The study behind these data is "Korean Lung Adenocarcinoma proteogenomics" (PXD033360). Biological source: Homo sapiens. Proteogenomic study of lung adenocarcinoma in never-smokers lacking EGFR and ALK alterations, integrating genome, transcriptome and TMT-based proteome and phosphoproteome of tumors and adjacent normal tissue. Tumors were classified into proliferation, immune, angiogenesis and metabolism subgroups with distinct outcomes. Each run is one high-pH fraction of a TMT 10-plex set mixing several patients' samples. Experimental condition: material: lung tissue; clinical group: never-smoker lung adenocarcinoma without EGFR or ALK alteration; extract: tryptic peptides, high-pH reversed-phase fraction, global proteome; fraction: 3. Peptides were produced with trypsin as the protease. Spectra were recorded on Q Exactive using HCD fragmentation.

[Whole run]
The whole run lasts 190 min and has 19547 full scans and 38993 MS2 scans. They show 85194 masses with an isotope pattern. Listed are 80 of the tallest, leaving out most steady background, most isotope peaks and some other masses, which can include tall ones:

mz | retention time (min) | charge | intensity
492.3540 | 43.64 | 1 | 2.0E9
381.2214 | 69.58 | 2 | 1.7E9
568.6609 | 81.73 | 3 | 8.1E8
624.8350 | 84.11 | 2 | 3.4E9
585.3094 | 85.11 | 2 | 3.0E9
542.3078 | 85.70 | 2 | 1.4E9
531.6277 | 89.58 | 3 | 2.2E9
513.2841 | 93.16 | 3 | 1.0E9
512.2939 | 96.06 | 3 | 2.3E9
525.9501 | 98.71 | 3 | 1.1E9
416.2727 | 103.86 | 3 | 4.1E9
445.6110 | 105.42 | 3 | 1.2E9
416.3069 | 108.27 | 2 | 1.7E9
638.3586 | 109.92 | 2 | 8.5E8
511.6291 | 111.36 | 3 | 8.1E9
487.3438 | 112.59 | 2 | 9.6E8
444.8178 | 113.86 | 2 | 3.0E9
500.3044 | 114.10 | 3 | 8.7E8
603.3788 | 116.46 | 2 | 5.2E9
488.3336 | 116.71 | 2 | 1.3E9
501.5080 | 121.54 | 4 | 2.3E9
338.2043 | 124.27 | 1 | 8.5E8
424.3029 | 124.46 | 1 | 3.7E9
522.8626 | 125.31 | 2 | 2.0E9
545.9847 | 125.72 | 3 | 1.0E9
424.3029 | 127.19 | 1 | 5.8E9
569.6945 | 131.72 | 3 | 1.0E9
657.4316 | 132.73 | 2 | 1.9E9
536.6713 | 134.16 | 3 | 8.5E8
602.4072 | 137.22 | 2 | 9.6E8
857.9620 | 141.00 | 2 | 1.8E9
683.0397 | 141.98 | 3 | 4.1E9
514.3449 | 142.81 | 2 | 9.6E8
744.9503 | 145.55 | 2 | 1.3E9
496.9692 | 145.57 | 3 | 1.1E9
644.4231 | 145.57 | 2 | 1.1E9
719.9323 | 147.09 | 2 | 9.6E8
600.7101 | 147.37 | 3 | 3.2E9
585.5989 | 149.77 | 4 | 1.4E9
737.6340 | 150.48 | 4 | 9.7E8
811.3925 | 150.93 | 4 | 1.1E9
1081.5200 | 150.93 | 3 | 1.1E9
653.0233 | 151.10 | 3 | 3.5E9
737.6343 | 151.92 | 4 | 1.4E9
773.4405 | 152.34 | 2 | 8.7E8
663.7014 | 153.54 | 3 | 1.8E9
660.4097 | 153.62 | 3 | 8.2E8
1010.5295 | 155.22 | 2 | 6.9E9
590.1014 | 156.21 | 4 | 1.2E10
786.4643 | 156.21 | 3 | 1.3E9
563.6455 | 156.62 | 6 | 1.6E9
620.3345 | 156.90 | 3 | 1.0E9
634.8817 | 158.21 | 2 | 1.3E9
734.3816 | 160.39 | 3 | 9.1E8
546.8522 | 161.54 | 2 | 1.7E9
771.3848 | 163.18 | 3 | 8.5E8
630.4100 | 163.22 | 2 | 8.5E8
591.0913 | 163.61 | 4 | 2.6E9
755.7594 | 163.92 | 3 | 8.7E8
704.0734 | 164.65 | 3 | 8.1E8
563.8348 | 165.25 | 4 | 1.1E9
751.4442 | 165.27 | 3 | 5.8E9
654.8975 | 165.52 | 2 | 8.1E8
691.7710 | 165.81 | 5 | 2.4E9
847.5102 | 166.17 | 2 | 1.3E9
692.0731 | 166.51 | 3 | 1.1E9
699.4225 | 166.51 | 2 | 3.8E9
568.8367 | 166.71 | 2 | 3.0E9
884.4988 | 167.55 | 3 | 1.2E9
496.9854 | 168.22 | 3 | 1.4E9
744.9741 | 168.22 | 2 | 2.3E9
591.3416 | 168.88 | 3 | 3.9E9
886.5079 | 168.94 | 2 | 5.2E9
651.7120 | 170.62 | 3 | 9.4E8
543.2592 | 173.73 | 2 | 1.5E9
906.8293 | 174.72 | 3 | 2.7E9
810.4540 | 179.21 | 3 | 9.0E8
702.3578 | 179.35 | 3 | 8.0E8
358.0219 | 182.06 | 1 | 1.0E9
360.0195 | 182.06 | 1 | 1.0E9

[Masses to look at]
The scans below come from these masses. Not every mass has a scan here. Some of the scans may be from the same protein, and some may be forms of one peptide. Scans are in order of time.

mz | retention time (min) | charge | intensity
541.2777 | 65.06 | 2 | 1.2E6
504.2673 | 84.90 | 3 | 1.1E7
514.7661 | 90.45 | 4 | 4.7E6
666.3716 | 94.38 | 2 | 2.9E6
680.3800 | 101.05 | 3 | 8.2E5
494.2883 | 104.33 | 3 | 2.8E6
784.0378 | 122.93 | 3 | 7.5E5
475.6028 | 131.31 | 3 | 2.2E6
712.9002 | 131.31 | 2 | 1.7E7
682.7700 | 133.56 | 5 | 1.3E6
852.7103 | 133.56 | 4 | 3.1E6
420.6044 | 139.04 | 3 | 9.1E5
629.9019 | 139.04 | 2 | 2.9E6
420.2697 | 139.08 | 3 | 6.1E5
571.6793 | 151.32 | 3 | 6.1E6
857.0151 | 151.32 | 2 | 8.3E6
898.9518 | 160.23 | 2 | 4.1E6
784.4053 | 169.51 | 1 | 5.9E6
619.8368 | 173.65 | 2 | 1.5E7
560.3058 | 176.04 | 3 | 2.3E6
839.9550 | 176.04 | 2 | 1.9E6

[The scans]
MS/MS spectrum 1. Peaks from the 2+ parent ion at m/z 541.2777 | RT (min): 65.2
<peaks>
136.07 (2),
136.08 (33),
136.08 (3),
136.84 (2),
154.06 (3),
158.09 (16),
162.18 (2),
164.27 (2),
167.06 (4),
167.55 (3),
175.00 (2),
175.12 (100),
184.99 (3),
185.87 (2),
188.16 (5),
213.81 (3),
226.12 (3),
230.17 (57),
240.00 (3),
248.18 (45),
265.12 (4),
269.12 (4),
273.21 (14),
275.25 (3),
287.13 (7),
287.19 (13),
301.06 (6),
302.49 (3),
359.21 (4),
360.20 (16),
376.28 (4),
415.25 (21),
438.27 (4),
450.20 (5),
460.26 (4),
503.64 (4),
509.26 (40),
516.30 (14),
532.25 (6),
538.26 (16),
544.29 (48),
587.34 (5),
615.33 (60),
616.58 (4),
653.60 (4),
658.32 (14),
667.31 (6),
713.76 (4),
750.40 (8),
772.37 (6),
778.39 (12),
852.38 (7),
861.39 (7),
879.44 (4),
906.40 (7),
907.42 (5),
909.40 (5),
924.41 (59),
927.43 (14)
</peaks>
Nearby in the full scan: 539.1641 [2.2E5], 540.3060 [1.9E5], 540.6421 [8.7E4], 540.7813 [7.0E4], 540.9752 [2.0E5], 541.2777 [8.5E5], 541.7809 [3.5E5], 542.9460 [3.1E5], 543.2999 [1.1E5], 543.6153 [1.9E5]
Matched peaks: y1 175.12 | b4 615.33 | whole tag 230.17 | b3 544.29 | Imm-Y 136.08 | b2 415.25 | y1-NH3 158.09 | y4 538.26 | a3 516.30 | b1 287.19 | b5 778.39 | a5 750.40 | y2-NH3 287.13 | y5 667.31 | a4 587.34 | y3-NH3 450.20
ID: (tmt)-GQEAYER
Estimated probability: 0.99
Other candidates: none in contention

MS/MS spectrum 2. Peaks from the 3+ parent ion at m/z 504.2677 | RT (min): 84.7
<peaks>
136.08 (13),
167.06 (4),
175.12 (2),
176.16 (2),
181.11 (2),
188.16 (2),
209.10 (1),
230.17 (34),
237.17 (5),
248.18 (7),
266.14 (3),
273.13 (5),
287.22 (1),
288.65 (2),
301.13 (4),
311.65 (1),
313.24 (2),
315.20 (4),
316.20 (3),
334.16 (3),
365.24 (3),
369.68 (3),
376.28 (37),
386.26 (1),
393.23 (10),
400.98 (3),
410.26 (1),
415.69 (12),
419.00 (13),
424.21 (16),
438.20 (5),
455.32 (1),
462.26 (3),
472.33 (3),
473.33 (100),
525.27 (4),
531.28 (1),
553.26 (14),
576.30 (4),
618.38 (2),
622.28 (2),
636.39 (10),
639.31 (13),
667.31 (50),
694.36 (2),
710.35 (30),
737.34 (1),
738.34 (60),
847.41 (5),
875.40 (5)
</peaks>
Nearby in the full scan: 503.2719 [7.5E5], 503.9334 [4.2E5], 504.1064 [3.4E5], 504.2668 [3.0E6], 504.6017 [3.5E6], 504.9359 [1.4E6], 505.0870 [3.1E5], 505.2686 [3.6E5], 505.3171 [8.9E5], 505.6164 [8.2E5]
Matched peaks: y2 473.33 | b4 738.34 | b3 667.31 | y1 376.28 | whole tag 230.17 | a4 710.35 | b2 553.26 | Imm-Y 136.08 | a3 639.31 | y3 636.39 | b1 393.23 | y2(2+) 237.17 | HY-CO internal 273.13 | b5(2+) 438.20 | a5 847.41 | b5 875.40 | HY internal 301.13 | a2 525.27 | a1 365.24 | AH-CO internal 181.11 | y3-H2O 618.38 | AH internal 209.10 | y2-H2O 455.32
ID: (tmt)-YC(cam)NAHYPK(tmt)
Estimated probability: 0.99
Other candidates: none in contention

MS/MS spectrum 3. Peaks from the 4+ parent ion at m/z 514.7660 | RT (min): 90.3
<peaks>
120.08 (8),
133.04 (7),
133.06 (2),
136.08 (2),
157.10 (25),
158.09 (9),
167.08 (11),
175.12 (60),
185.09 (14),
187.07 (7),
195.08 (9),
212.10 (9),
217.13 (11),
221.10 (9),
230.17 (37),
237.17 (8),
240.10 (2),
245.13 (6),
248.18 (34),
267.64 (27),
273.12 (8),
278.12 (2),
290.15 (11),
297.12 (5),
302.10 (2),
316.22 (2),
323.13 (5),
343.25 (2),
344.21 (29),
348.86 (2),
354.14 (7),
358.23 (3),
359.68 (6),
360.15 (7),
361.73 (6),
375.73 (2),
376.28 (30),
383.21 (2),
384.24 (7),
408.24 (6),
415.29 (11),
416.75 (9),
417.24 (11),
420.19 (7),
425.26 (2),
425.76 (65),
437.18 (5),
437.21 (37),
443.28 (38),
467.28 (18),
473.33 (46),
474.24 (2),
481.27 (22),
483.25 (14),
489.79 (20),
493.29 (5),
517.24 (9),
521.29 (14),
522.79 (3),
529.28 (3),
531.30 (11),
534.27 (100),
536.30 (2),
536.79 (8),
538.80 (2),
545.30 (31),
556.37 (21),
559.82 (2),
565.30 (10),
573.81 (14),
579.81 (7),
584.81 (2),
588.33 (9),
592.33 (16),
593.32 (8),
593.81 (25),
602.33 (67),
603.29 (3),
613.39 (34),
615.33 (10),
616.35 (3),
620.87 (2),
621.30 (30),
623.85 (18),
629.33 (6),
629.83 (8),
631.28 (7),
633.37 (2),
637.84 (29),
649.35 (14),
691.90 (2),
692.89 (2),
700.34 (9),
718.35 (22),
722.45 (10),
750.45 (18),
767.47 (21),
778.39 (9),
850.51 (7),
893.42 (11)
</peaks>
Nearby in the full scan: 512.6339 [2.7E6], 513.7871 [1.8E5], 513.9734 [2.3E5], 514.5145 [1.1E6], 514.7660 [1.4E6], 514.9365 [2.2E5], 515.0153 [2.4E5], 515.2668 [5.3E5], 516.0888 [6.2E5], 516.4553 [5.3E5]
Matched peaks: y4 534.27 | y1 175.12 | b2 443.28 | y3 437.21 | whole tag 230.17 | b4 613.39 | y5 621.30 | b1 344.21 | y4(2+) 267.64 | y6 718.35 | b3 556.37 | b5 750.45 | a2 415.29 | y2 290.15 | a5 722.45 | y1-NH3 158.09 | y6-H2O 700.34 | y4-NH3 517.24 | Imm-F 120.08 | y2-NH3 273.12 | y3-NH3 420.19 | PFD internal 360.15 | y6(2+) 359.68 | y5-H2O 603.29 | a1 316.22 | b5(2+) 375.73
ID: (tmt)-NVLGHM(ox)QQGGAPSPFDR
Estimated probability: 0.90
Other candidates: none in contention

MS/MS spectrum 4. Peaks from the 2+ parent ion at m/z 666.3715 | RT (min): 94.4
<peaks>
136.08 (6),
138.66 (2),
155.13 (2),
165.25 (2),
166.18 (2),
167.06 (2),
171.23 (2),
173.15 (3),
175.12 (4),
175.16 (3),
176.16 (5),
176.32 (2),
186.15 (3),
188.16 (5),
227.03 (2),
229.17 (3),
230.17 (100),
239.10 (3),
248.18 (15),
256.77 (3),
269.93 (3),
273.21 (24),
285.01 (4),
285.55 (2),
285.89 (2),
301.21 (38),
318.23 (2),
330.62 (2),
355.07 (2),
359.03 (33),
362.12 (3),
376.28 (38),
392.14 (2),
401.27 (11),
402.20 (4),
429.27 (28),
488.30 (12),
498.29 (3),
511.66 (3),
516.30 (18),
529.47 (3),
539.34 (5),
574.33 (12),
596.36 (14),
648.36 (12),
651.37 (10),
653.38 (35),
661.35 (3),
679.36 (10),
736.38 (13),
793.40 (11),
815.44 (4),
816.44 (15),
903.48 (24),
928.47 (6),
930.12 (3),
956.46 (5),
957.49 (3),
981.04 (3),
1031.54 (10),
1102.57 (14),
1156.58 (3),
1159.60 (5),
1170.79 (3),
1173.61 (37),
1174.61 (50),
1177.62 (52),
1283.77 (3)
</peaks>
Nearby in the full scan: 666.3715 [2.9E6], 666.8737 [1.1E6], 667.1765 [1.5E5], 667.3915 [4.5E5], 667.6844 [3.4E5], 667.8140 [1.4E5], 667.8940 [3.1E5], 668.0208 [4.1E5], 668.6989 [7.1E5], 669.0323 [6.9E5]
Matched peaks: whole tag 230.17 | b1 301.21 | y1 376.28 | y4 653.38 | b2 429.27 | y6 903.48 | a1 273.21 | b3 516.30 | y5 816.44 | y3 596.36 | b5 736.38 | a3 488.30 | b6 793.40 | a2 401.27 | b4 679.36 | a4 651.37 | y7 1031.54 | a7 928.47 | Imm-Y 136.08 | y2 539.34 | b7 956.46 | b3-H2O 498.29 | b4-H2O 661.35
ID: (tmt)-AQSYGGYK(tmt)
Estimated probability: 0.99
Other candidates: none in contention

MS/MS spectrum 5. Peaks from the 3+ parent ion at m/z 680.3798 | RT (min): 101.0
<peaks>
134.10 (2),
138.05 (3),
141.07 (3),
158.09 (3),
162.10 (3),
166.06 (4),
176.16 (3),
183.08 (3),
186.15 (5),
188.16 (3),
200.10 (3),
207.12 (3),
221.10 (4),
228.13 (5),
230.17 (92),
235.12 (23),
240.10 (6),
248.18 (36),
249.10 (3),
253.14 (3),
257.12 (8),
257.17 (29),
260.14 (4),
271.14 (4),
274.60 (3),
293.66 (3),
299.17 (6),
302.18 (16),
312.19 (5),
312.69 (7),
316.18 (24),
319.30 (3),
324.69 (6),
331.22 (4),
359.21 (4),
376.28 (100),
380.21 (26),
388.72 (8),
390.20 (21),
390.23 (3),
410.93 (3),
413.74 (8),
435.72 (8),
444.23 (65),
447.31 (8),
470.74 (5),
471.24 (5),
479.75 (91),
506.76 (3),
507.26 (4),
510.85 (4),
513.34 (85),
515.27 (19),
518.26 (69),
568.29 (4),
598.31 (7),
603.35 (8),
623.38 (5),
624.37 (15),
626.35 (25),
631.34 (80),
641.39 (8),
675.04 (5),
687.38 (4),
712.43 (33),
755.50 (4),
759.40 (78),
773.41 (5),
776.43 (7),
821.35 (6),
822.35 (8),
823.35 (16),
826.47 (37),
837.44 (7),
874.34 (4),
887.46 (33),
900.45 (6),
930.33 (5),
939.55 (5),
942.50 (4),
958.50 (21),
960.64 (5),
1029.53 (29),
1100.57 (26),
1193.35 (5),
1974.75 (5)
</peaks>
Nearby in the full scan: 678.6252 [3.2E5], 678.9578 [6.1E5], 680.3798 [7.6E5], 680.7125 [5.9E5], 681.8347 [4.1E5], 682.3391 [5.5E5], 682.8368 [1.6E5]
Matched peaks: y1 376.28 | whole tag 230.17 | y2 513.34 | b3 631.34 | b4 759.40 | b2 518.26 | y5 826.47 | b5 887.46 | y4 712.43 | y2(2+) 257.17 | b7 1029.53 | b8 1100.57 | b1 390.20 | b6 958.50 | y3-NH3 624.37 | QQ internal 257.12 | y3 641.39 | a3 603.35 | y5(2+) 413.74 | y3-NH3(2+) 312.69 | ALN internal 299.17 | y6 939.55 | LN internal 228.13 | y3-H2O 623.38 | QAA internal 271.14 | QA internal 200.10
ID: (tmt)-C(cam)QLQQAAALNAQHK(tmt)
Estimated probability: 0.99
Other candidates: none in contention

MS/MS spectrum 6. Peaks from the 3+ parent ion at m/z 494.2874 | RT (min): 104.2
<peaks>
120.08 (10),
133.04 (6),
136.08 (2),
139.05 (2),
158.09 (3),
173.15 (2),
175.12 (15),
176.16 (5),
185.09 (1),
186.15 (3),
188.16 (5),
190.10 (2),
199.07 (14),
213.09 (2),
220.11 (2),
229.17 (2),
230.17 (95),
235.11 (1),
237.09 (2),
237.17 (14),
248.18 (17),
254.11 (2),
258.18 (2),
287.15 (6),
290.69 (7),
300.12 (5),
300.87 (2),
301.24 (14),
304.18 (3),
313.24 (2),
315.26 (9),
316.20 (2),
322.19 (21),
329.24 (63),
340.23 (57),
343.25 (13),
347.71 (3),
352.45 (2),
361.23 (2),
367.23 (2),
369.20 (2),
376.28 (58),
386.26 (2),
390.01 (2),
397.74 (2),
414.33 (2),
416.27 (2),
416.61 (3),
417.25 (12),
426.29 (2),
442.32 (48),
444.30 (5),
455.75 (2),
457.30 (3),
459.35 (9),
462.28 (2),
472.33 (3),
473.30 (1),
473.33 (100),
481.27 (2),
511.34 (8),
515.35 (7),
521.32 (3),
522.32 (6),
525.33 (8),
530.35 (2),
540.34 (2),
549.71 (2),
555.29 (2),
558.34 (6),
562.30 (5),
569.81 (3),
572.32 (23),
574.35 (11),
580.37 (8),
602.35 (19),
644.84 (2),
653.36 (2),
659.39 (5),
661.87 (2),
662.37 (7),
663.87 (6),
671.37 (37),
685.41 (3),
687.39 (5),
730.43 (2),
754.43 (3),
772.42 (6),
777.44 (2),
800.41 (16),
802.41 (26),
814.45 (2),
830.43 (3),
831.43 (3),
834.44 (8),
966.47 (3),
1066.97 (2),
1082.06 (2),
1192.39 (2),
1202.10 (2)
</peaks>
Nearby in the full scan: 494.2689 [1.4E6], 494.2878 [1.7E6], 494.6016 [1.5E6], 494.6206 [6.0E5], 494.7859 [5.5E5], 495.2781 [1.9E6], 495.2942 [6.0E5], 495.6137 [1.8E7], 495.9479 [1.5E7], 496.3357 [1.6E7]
Matched peaks: whole tag 230.17 | y1 376.28 | y3(2+) 340.23 | b5 802.41 | b1 343.25 | Imm-F 120.08 | a1 315.26 | y2-NH3 515.35 | b3 558.34 | b2 444.30 | b4 687.39 | a4 659.39 | y7(2+) 569.81 | a3 530.35 | y2-NH3(2+) 258.18 | y4(2+) 397.74 | b3-H2O 540.34 | b2-H2O 426.29 | y4-NH3 777.44
ID: (tmt)-LTNEDFRK(tmt)
Estimated probability: 0.98
Other candidates: none in contention

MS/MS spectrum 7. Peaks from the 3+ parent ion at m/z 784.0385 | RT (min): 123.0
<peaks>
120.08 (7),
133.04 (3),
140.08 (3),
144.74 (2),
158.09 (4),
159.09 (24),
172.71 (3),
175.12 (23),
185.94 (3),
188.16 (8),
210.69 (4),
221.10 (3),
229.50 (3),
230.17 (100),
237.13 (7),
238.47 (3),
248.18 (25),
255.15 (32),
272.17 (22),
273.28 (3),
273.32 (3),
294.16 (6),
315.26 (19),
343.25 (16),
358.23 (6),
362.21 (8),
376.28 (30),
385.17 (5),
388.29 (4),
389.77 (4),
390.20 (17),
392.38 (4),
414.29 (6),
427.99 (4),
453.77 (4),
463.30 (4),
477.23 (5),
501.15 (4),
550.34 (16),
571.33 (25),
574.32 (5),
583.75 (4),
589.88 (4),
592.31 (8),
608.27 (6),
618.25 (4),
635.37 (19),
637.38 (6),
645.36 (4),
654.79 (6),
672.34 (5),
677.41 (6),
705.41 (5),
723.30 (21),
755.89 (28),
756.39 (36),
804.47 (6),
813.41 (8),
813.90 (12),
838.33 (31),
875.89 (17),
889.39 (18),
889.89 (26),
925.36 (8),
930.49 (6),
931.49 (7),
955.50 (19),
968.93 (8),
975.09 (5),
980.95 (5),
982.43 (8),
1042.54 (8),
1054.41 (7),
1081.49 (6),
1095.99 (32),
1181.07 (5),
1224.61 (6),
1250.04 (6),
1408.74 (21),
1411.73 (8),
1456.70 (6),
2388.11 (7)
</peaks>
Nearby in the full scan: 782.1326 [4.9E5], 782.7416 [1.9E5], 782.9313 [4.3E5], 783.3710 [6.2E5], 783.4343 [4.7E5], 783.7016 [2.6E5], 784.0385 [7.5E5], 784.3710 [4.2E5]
Matched peaks: whole tag 230.17 | y14(2+) M+1 756.39 | y2-NH3 255.15 | b5 838.33 | y14(2+) 755.89 | b15(2+) M+1 889.89 | y4 571.33 | Imm-W 159.09 | y1 175.12 | y2 272.17 | b4 723.30 | y8 955.50 | b15(2+) 889.39 | b1 390.20 | b6 925.36 | b16(2+) 982.43 | a1 362.21 | y15(2+) 813.41 | y9 1042.54 | b3 608.27 | PTGE internal 385.17 | b2 477.23 | y1-NH3 158.09 | Imm-C(cam) 133.04
ID: (tmt)-C(cam)SMDDSAGPRSPTGEWLPR at M+2
Estimated probability: 0.99
Other candidates: none in contention

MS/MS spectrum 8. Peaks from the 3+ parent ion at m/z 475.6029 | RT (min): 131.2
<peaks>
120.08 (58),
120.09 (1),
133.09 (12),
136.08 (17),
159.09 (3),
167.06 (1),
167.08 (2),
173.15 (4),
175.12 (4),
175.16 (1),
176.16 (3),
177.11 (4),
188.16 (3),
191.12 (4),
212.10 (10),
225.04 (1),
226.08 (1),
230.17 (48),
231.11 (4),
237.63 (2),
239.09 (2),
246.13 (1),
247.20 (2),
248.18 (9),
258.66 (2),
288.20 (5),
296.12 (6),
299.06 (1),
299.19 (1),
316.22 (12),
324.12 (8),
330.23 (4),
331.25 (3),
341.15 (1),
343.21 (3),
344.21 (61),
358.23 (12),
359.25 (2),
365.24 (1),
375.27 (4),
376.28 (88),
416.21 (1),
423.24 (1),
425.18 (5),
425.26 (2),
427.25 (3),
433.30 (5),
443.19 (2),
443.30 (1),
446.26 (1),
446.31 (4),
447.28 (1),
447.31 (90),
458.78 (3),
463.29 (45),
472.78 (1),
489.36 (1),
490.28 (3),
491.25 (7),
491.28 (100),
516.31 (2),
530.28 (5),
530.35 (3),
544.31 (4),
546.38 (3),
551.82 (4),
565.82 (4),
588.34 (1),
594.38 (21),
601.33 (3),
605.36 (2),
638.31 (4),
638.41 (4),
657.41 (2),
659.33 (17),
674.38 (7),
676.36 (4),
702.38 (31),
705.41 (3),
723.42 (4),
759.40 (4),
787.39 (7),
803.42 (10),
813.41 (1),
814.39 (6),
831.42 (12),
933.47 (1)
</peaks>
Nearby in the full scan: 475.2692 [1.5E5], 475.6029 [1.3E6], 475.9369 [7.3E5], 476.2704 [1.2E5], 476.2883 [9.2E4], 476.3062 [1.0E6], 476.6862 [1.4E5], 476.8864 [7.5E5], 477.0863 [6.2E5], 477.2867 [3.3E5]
Matched peaks: b2 491.28 | y2 447.31 | y1 376.28 | b1 344.21 | Imm-F 120.08 | whole tag 230.17 | a2 463.29 | b4 702.38 | y3 594.38 | b5 831.42 | a1 316.22 | a5 803.42 | PN internal 212.10 | a4 674.38 | b5-NH3 814.39 | y4 723.42 | y4-H2O 705.41 | y1-NH3 359.25 | b3 588.34 | PNE internal 341.15 | b5-H2O 813.41
ID: (tmt)-NFPNEFAK(tmt)
Estimated probability: 0.99
Other candidates: none in contention

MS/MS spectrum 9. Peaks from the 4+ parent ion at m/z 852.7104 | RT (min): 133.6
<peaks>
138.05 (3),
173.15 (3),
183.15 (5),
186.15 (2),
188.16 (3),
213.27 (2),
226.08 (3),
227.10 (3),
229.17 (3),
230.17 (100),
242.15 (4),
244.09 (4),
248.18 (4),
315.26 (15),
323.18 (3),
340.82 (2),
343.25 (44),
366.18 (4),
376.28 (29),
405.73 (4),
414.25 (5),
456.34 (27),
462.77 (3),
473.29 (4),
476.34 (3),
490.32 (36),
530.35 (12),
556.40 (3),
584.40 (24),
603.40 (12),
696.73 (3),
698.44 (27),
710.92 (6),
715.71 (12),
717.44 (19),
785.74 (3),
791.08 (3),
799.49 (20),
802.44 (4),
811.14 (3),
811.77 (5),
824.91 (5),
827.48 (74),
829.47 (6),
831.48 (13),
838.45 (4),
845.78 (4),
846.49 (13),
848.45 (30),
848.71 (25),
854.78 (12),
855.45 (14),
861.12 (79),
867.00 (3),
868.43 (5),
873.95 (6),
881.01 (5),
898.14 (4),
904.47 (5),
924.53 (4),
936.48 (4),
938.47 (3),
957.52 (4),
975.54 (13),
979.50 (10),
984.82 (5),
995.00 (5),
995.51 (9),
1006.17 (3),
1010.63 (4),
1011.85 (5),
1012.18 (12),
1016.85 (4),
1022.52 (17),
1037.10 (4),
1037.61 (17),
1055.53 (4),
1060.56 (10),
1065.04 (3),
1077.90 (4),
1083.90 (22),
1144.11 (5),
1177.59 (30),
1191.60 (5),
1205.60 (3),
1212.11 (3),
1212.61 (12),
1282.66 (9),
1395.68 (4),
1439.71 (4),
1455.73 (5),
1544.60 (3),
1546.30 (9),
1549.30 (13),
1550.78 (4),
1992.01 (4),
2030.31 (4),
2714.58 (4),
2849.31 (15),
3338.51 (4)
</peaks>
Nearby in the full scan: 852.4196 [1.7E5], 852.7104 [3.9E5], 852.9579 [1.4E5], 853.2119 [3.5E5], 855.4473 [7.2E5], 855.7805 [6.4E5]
Matched peaks: whole tag 230.17 | y20(3+) 861.12 | b5 827.48 | b1 343.25 | y2 490.32 | parent-NH3(4+) 848.45 | y18-NH3(2+) 1177.59 | y1 376.28 | b4 698.44 | b2 456.34 | parent-NH3(4+) M+1 848.71 | b3 584.40 | a5 799.49 | y4 717.44 | b7 1037.61 | y24(3+) 1022.52 | a1 315.26 | y5 846.49 | y6 975.54 | b12(2+) 831.48 | y16(3+) 715.71 | y3 603.40 | b20(3+) 854.78 | y20-NH3(2+) 1282.66 | y15(2+) M+1 995.51 | y5-NH3 829.47 | y13(2+) 873.95 | b19(3+) 811.77 | y15(2+) 995.00 | y8 1191.60 | y23(3+) 984.82 | b13(2+) 881.01 | b18-NH3(2+) 1144.11 | y2-NH3 473.29 | b6 924.53 | NE internal 244.09 | LQ internal 242.15 | y6-H2O 957.52 | b16(3+) 696.73 | y14(2+) 938.47 | NE-H2O internal 226.08 | y18(3+) 791.08 | a3 556.40 | EP internal 227.10
ID: (tmt)-ILQNEPLPERLEVNGRESEEENLNK(tmt)
Estimated probability: 0.99
Other candidates: none in contention

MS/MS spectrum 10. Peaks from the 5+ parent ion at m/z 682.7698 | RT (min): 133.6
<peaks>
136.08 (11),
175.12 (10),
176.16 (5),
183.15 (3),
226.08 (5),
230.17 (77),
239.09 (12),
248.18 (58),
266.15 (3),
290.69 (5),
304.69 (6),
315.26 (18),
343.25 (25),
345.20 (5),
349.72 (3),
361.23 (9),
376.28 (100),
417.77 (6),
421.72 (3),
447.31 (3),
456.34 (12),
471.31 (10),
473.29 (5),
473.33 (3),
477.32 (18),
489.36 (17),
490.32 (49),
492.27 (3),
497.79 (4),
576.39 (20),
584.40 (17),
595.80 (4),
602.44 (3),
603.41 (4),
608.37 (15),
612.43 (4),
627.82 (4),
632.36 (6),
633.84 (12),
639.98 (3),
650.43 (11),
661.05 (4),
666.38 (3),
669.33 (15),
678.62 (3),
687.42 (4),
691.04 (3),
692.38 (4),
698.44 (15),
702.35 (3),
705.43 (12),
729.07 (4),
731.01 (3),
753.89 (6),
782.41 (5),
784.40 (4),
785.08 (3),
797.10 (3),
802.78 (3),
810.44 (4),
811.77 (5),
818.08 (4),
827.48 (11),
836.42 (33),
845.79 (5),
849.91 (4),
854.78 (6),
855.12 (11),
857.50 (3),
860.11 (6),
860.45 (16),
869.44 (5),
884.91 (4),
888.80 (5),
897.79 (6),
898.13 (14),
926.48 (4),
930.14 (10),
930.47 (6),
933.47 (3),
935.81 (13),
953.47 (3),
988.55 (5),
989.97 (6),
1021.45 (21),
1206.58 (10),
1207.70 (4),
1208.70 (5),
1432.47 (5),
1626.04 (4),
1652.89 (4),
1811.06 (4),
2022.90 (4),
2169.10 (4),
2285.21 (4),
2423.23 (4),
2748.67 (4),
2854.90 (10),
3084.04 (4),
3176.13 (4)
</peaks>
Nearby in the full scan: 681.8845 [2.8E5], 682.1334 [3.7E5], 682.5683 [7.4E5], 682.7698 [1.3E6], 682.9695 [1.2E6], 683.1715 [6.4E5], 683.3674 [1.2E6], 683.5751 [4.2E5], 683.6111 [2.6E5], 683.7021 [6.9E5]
Matched peaks: y1 376.28 | whole tag 230.17 | y2 490.32 | b1 343.25 | a1 315.26 | b3 584.40 | b4 698.44 | b21(3+) M+1 898.13 | b22(3+) 935.81 | b2 456.34 | b20(3+) M+1 855.12 | b5 827.48 | b20(3+) 854.78 | b21(3+) 897.79 | y2-NH3 473.29 | b19(3+) 811.77 | y3 603.41
ID: (tmt)-ILQNEPLPERLEVNGRESEEENLNK(tmt) at M+2
Estimated probability: 0.80
Other candidates: (tmt)-ILQNEPLPERLEVN(deam)GRESEEENLNK(tmt) at M+1 (0.10)

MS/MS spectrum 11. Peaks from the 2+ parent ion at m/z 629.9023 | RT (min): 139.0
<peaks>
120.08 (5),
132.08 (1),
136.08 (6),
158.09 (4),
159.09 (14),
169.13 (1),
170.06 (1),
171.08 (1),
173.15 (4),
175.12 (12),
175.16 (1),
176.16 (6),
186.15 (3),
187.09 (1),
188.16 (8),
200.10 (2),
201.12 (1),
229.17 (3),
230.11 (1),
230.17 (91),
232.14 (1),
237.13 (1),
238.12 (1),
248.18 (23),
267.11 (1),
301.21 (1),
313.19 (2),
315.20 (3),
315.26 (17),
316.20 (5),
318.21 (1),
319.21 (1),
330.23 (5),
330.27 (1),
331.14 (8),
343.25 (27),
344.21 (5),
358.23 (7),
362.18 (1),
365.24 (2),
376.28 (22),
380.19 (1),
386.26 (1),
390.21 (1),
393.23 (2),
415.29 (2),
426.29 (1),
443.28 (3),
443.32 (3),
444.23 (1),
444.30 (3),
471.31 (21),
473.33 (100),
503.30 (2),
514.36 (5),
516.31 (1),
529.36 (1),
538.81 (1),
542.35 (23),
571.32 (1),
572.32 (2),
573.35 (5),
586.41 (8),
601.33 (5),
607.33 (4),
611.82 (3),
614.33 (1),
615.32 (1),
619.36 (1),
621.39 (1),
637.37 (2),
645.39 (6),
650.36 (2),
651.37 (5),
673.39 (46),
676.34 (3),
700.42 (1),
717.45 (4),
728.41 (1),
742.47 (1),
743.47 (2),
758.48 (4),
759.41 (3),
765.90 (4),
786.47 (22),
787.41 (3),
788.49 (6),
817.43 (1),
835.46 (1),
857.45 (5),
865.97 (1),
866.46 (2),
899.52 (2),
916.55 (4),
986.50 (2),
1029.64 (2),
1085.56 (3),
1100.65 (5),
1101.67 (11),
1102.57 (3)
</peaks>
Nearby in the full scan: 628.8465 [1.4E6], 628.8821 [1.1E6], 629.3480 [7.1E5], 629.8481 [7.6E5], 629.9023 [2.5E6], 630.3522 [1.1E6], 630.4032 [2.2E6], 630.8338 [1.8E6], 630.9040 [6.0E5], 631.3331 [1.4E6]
Matched peaks: y2 473.33 | whole tag 230.17 | b4 673.39 | b1 343.25 | b3 542.35 | y1 376.28 | b5 786.47 | b2 471.31 | a1 315.26 | y3 586.41 | QAM internal 331.14 | a4 645.39 | y5 788.49 | a3 514.36 | a5 758.48 | y6 916.55 | y4 717.45 | a2 443.32 | QA internal 200.10 | y6-NH3 899.52 | parent-NH3(2+) 621.39 | y4-NH3 700.42 | QAMI internal 444.23
ID: (tmt)-IQAMIPK(tmt)
Estimated probability: 0.99
Other candidates: none in contention

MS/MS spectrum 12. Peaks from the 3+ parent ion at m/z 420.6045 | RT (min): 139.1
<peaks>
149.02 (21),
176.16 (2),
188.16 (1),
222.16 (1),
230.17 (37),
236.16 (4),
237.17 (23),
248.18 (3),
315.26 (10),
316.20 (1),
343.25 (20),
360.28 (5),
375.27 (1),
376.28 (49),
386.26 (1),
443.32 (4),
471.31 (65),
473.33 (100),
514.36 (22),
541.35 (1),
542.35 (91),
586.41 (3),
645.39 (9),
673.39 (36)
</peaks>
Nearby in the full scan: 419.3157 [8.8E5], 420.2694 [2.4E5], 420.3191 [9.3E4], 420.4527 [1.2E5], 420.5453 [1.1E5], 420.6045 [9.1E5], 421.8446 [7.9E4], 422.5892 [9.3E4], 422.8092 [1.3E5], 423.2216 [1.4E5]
Matched peaks: y2 473.33 | b3 542.35 | b2 471.31 | y1 376.28 | whole tag 230.17 | b4 673.39 | y2(2+) 237.17 | a3 514.36 | b1 343.25 | a1 315.26 | a4 645.39 | a2 443.32 | y3 586.41
ID: (tmt)-IQAMIPK(tmt) at M+1
Estimated probability: 0.99
Other candidates: none in contention

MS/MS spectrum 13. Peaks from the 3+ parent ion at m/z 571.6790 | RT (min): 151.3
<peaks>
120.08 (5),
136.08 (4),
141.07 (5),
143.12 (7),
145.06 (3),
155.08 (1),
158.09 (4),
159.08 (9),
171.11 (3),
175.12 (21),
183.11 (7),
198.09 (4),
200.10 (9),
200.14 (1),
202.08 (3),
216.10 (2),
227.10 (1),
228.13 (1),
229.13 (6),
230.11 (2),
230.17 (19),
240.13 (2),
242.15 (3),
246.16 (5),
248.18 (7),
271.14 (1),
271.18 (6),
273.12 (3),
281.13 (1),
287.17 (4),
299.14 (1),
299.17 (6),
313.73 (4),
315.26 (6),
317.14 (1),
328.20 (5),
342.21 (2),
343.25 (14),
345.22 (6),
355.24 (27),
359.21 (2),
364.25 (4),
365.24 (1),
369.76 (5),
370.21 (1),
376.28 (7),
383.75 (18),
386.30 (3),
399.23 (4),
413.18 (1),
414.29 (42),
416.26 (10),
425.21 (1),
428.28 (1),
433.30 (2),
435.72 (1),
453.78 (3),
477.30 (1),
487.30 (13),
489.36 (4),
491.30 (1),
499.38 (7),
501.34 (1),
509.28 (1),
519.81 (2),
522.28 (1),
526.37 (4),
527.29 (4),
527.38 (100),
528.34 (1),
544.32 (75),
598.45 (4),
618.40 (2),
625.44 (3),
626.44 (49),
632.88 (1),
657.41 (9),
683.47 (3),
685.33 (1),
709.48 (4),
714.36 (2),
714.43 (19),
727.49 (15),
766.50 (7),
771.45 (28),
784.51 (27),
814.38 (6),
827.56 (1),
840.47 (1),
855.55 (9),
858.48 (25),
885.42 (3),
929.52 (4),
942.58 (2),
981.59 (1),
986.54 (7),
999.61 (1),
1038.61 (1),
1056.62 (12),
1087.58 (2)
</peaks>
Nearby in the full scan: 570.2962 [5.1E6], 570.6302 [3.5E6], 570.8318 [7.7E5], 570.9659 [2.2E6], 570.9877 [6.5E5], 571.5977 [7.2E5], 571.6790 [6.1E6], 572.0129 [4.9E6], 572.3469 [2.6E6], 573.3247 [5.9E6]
Matched peaks: b3 527.38 | y6 544.32 | b4 626.44 | b2 414.29 | y9 771.45 | b6 784.51 | y10 858.48 | y1 175.12 | y8 714.43 | whole tag 230.17 | b5 727.49 | b1 343.25 | y5 487.30 | b10 1056.62 | y4 416.26 | GAA internal 200.10 | y7 657.41 | TG internal 159.08 | b7 855.55 | a3 499.38 | GI-CO internal 143.12 | y12 986.54 | b6-H2O 766.50 | y3 345.22 | y2-NH3 229.13 | a1 315.26 | GIGA internal 299.17 | y2 246.16 | y3-NH3 328.20 | TG-H2O internal 141.07 | GAS-H2O internal 198.09 | y1-NH3 158.09 | a4 598.45 | y4-NH3 399.23 | y11 929.52 | y6-NH3 527.29 | b5-H2O 709.48 | GI internal 171.11 | SGG internal 202.08 | IGA internal 242.15 | GASG internal 273.12 | SG internal 145.06 | a2 386.30 | GAS internal 216.10 | y13 1087.58 | b8 942.58 | TGA internal 230.11 | a7 827.56 | y10-H2O 840.47 | GGI internal 228.13 | b9-H2O 981.59 | b10-H2O 1038.61 | TGAS internal 317.14 | b9 999.61
ID: (tmt)-LALVTGASGGIGAAVAR
Estimated probability: 0.99
Other candidates: none in contention

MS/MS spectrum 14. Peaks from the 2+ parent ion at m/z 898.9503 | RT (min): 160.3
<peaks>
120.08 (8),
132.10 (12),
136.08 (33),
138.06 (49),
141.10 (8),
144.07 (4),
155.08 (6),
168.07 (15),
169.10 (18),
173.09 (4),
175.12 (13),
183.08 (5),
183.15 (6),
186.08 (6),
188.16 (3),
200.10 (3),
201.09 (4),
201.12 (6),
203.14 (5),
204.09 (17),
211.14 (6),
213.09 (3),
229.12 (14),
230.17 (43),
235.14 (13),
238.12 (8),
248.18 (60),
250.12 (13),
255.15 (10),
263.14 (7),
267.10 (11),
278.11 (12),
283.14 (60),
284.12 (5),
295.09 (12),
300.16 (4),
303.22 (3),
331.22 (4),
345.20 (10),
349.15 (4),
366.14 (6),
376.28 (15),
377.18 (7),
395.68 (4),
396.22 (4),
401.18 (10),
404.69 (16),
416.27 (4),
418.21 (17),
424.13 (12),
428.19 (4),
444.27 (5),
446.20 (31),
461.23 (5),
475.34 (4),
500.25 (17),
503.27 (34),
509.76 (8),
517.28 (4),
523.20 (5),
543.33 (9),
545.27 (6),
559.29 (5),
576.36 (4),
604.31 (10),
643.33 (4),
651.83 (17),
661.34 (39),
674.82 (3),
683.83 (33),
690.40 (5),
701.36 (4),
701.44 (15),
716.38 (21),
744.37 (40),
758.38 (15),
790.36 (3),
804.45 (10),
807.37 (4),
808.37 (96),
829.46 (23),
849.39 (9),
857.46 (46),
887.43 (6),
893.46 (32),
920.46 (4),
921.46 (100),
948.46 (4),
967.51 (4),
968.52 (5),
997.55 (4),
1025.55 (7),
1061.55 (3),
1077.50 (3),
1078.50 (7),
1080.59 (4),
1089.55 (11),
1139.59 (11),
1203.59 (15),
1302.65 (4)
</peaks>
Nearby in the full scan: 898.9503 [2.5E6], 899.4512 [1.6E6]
Matched peaks: b7 921.46 | b6 808.37 | PAN internal 283.14 | b7-CH4SO 857.46 | whole tag 230.17 | b6-CH4SO 744.37 | b5 661.34 | b3 503.27 | Imm-Y 136.08 | a7 893.46 | PANY internal 446.20 | b10 1203.59 | y1 132.10 | b10-CH4SO 1139.59 | b9 1089.55 | b4 604.31 | b9-CH4SO 1025.55 | NYV internal 377.18 | PANYV internal 545.27 | y2 203.14 | b1 331.22 | VEA internal 300.16 | b5-H2O 643.33 | ANY internal 349.15 | LPAN internal 396.22 | b11-CH4SO 1302.65 | b6-H2O 790.36 | a9 1061.55 | a1 303.22
ID: (tmt)-TGDTGM(ox)LPANYVEAI
Estimated probability: 0.99
Other candidates: none in contention

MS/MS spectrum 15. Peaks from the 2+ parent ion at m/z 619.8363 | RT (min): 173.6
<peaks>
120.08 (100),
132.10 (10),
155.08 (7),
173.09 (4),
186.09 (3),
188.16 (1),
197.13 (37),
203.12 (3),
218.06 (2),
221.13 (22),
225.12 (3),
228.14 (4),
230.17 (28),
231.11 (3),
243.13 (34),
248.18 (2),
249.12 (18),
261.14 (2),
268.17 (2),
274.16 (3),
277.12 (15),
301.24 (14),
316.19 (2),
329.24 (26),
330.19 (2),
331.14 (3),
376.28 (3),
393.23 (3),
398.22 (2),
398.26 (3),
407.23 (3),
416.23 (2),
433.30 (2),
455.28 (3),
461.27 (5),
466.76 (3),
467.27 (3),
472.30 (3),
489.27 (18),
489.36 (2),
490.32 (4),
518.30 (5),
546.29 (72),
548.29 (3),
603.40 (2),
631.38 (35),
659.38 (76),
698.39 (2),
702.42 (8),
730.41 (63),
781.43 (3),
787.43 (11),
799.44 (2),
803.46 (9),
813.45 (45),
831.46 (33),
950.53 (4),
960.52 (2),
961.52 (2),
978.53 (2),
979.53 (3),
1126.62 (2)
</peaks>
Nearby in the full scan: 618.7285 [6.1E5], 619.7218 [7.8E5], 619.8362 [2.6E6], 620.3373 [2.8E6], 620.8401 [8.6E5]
Matched peaks: Imm-F 120.08 | b4 659.38 | b3 546.29 | b5 730.41 | b6-H2O 813.45 | a4 631.38 | y2-H2O 243.13 | b6 831.46 | whole tag 230.17 | b1 329.24 | TF-CO internal 221.13 | TF internal 249.12 | b2 489.27 | FE internal 277.12 | a1 301.24 | y1 132.10 | a6 803.46 | a5 702.42 | AT-H2O internal 155.08 | a3 518.30 | a2 461.27 | a7 950.53 | AT internal 173.09 | TF-H2O internal 231.11 | C(cam)GL internal 331.14 | b7-H2O M+1 961.52 | b7-H2O 960.52 | b7 978.53 | C(cam)G internal 218.06 | y2 261.14
ID: (tmt)-VC(cam)GLATFEI
Estimated probability: 0.99
Other candidates: none in contention

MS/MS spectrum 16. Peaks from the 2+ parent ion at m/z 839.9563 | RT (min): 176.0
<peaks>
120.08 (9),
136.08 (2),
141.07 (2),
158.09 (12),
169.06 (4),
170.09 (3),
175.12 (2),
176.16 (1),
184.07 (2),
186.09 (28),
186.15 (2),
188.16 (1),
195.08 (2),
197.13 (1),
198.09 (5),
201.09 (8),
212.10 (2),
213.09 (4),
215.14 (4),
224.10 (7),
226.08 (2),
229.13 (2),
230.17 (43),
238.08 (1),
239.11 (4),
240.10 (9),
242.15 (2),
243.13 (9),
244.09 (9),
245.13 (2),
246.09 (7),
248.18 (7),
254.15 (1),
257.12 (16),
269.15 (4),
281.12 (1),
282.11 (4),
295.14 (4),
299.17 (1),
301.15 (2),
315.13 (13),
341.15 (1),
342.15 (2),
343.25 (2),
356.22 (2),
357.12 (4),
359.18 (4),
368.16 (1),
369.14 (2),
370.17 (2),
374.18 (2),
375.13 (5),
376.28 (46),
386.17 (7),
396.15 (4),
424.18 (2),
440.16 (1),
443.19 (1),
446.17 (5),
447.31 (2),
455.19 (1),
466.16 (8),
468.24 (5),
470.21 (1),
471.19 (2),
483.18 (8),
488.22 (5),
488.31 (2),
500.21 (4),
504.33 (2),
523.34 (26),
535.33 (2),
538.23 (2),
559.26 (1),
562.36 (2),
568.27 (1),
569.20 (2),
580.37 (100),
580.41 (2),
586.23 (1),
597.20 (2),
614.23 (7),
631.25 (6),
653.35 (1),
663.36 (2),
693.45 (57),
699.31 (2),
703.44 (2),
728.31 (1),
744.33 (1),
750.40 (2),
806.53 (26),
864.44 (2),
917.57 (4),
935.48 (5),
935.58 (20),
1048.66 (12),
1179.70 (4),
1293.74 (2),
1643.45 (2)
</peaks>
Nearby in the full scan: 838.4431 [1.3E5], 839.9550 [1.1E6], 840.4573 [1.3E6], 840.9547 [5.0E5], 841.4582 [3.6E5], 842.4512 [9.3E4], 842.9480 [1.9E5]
Matched peaks: y3 580.37 | y4 693.45 | y1 376.28 | whole tag 230.17 | b2 186.09 | y5 806.53 | y2 523.34 | y6 935.58 | b3 257.12 | AEN internal 315.13 | a2 158.09 | y7 1048.66 | Imm-F 120.08 | EN internal 244.09 | b3-NH3 240.10 | LE internal 243.13 | AE internal 201.09 | b5-NH3 483.18 | b6-NH3 614.23 | b4 386.17 | NM internal 246.09 | b6 631.25 | ENML internal 488.22 | AENM internal 446.17 | ENM internal 375.13 | ENM-H2O internal 357.12 | b5 500.21 | b2-NH3 169.06 | NML internal 359.18 | y8 1179.70 | LE-CO internal 215.14 | y6-H2O 917.57 | b3-H2O 239.11 | EN-H2O internal 226.08 | MLE internal 374.18 | y3-H2O 562.36 | ML internal 245.13 | b4-NH3 369.14 | LEI internal 356.22 | y9 1293.74 | a3 229.13 | b4-H2O 368.16 | b7 744.33
ID: NAAENMLEILGFK(tmt)
Estimated probability: 0.99
Other candidates: none in contention

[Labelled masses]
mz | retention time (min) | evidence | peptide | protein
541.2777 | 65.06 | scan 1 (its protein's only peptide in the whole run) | (tmt)-GQEAYER | GBA2 (rests on one peptide)
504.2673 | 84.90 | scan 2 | (tmt)-YC(cam)NAHYPK(tmt) | LASP1 (or a close relative)
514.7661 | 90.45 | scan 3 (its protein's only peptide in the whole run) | (tmt)-NVLGHM(ox)QQGGAPSPFDR | PFKP (rests on one peptide)
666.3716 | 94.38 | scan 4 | (tmt)-AQSYGGYK(tmt) | LASP1
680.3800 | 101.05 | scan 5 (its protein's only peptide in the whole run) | (tmt)-C(cam)QLQQAAALNAQHK(tmt) | ESS2 (rests on one peptide)
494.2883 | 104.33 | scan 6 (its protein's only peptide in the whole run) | (tmt)-LTNEDFRK(tmt) | IK (rests on one peptide)
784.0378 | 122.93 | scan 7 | (tmt)-C(cam)SMDDSAGPRSPTGEWLPR at M+2 | SFTPB
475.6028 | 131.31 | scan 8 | (tmt)-NFPNEFAK(tmt) | DENR
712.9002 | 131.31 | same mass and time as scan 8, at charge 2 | (tmt)-NFPNEFAK(tmt) | DENR
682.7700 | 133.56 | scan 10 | (tmt)-ILQNEPLPERLEVNGRESEEENLNK(tmt) at M+2 (uncertain) | STAU1
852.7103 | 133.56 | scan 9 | (tmt)-ILQNEPLPERLEVNGRESEEENLNK(tmt) | STAU1
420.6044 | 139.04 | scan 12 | (tmt)-IQAMIPK(tmt) at M+1 | SFTPB
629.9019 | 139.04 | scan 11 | (tmt)-IQAMIPK(tmt) | SFTPB
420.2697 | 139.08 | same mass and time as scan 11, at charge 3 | (tmt)-IQAMIPK(tmt) | SFTPB
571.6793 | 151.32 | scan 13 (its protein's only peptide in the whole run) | (tmt)-LALVTGASGGIGAAVAR | DHRS11 (rests on one peptide)
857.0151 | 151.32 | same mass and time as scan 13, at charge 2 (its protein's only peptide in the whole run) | (tmt)-LALVTGASGGIGAAVAR | DHRS11 (rests on one peptide)
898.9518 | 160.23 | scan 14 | (tmt)-TGDTGM(ox)LPANYVEAI | LASP1
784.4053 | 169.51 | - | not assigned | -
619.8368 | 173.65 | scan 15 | (tmt)-VC(cam)GLATFEI | DENR
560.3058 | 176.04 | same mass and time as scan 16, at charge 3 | NAAENMLEILGFK(tmt) | STAU1
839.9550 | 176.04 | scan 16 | NAAENMLEILGFK(tmt) | STAU1

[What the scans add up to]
- Scans 2, 4 and 14: 3 peptides of LIM and SH3 domain protein 1 (LASP1, Q14847). These scans cover residues 52-59, 180-187 and 247-261 of its 261 residues. 1 of the peptides could also come from a close relative.
- Scans 7, 11 and 12: 2 peptides of Pulmonary surfactant-associated protein B (SFTPB, P07988). These scans cover residues 218-224 and 277-295 of its 381 residues.
- Scans 8 and 15: 2 peptides of Density-regulated protein (DENR, O43583). These scans cover residues 60-67 and 131-139 of its 198 residues.
- Scans 9, 10 and 16: 2 peptides of Double-stranded RNA-binding protein Staufen homolog 1 (STAU1, O95793). These scans cover residues 159-183 and 343-355 of its 577 residues.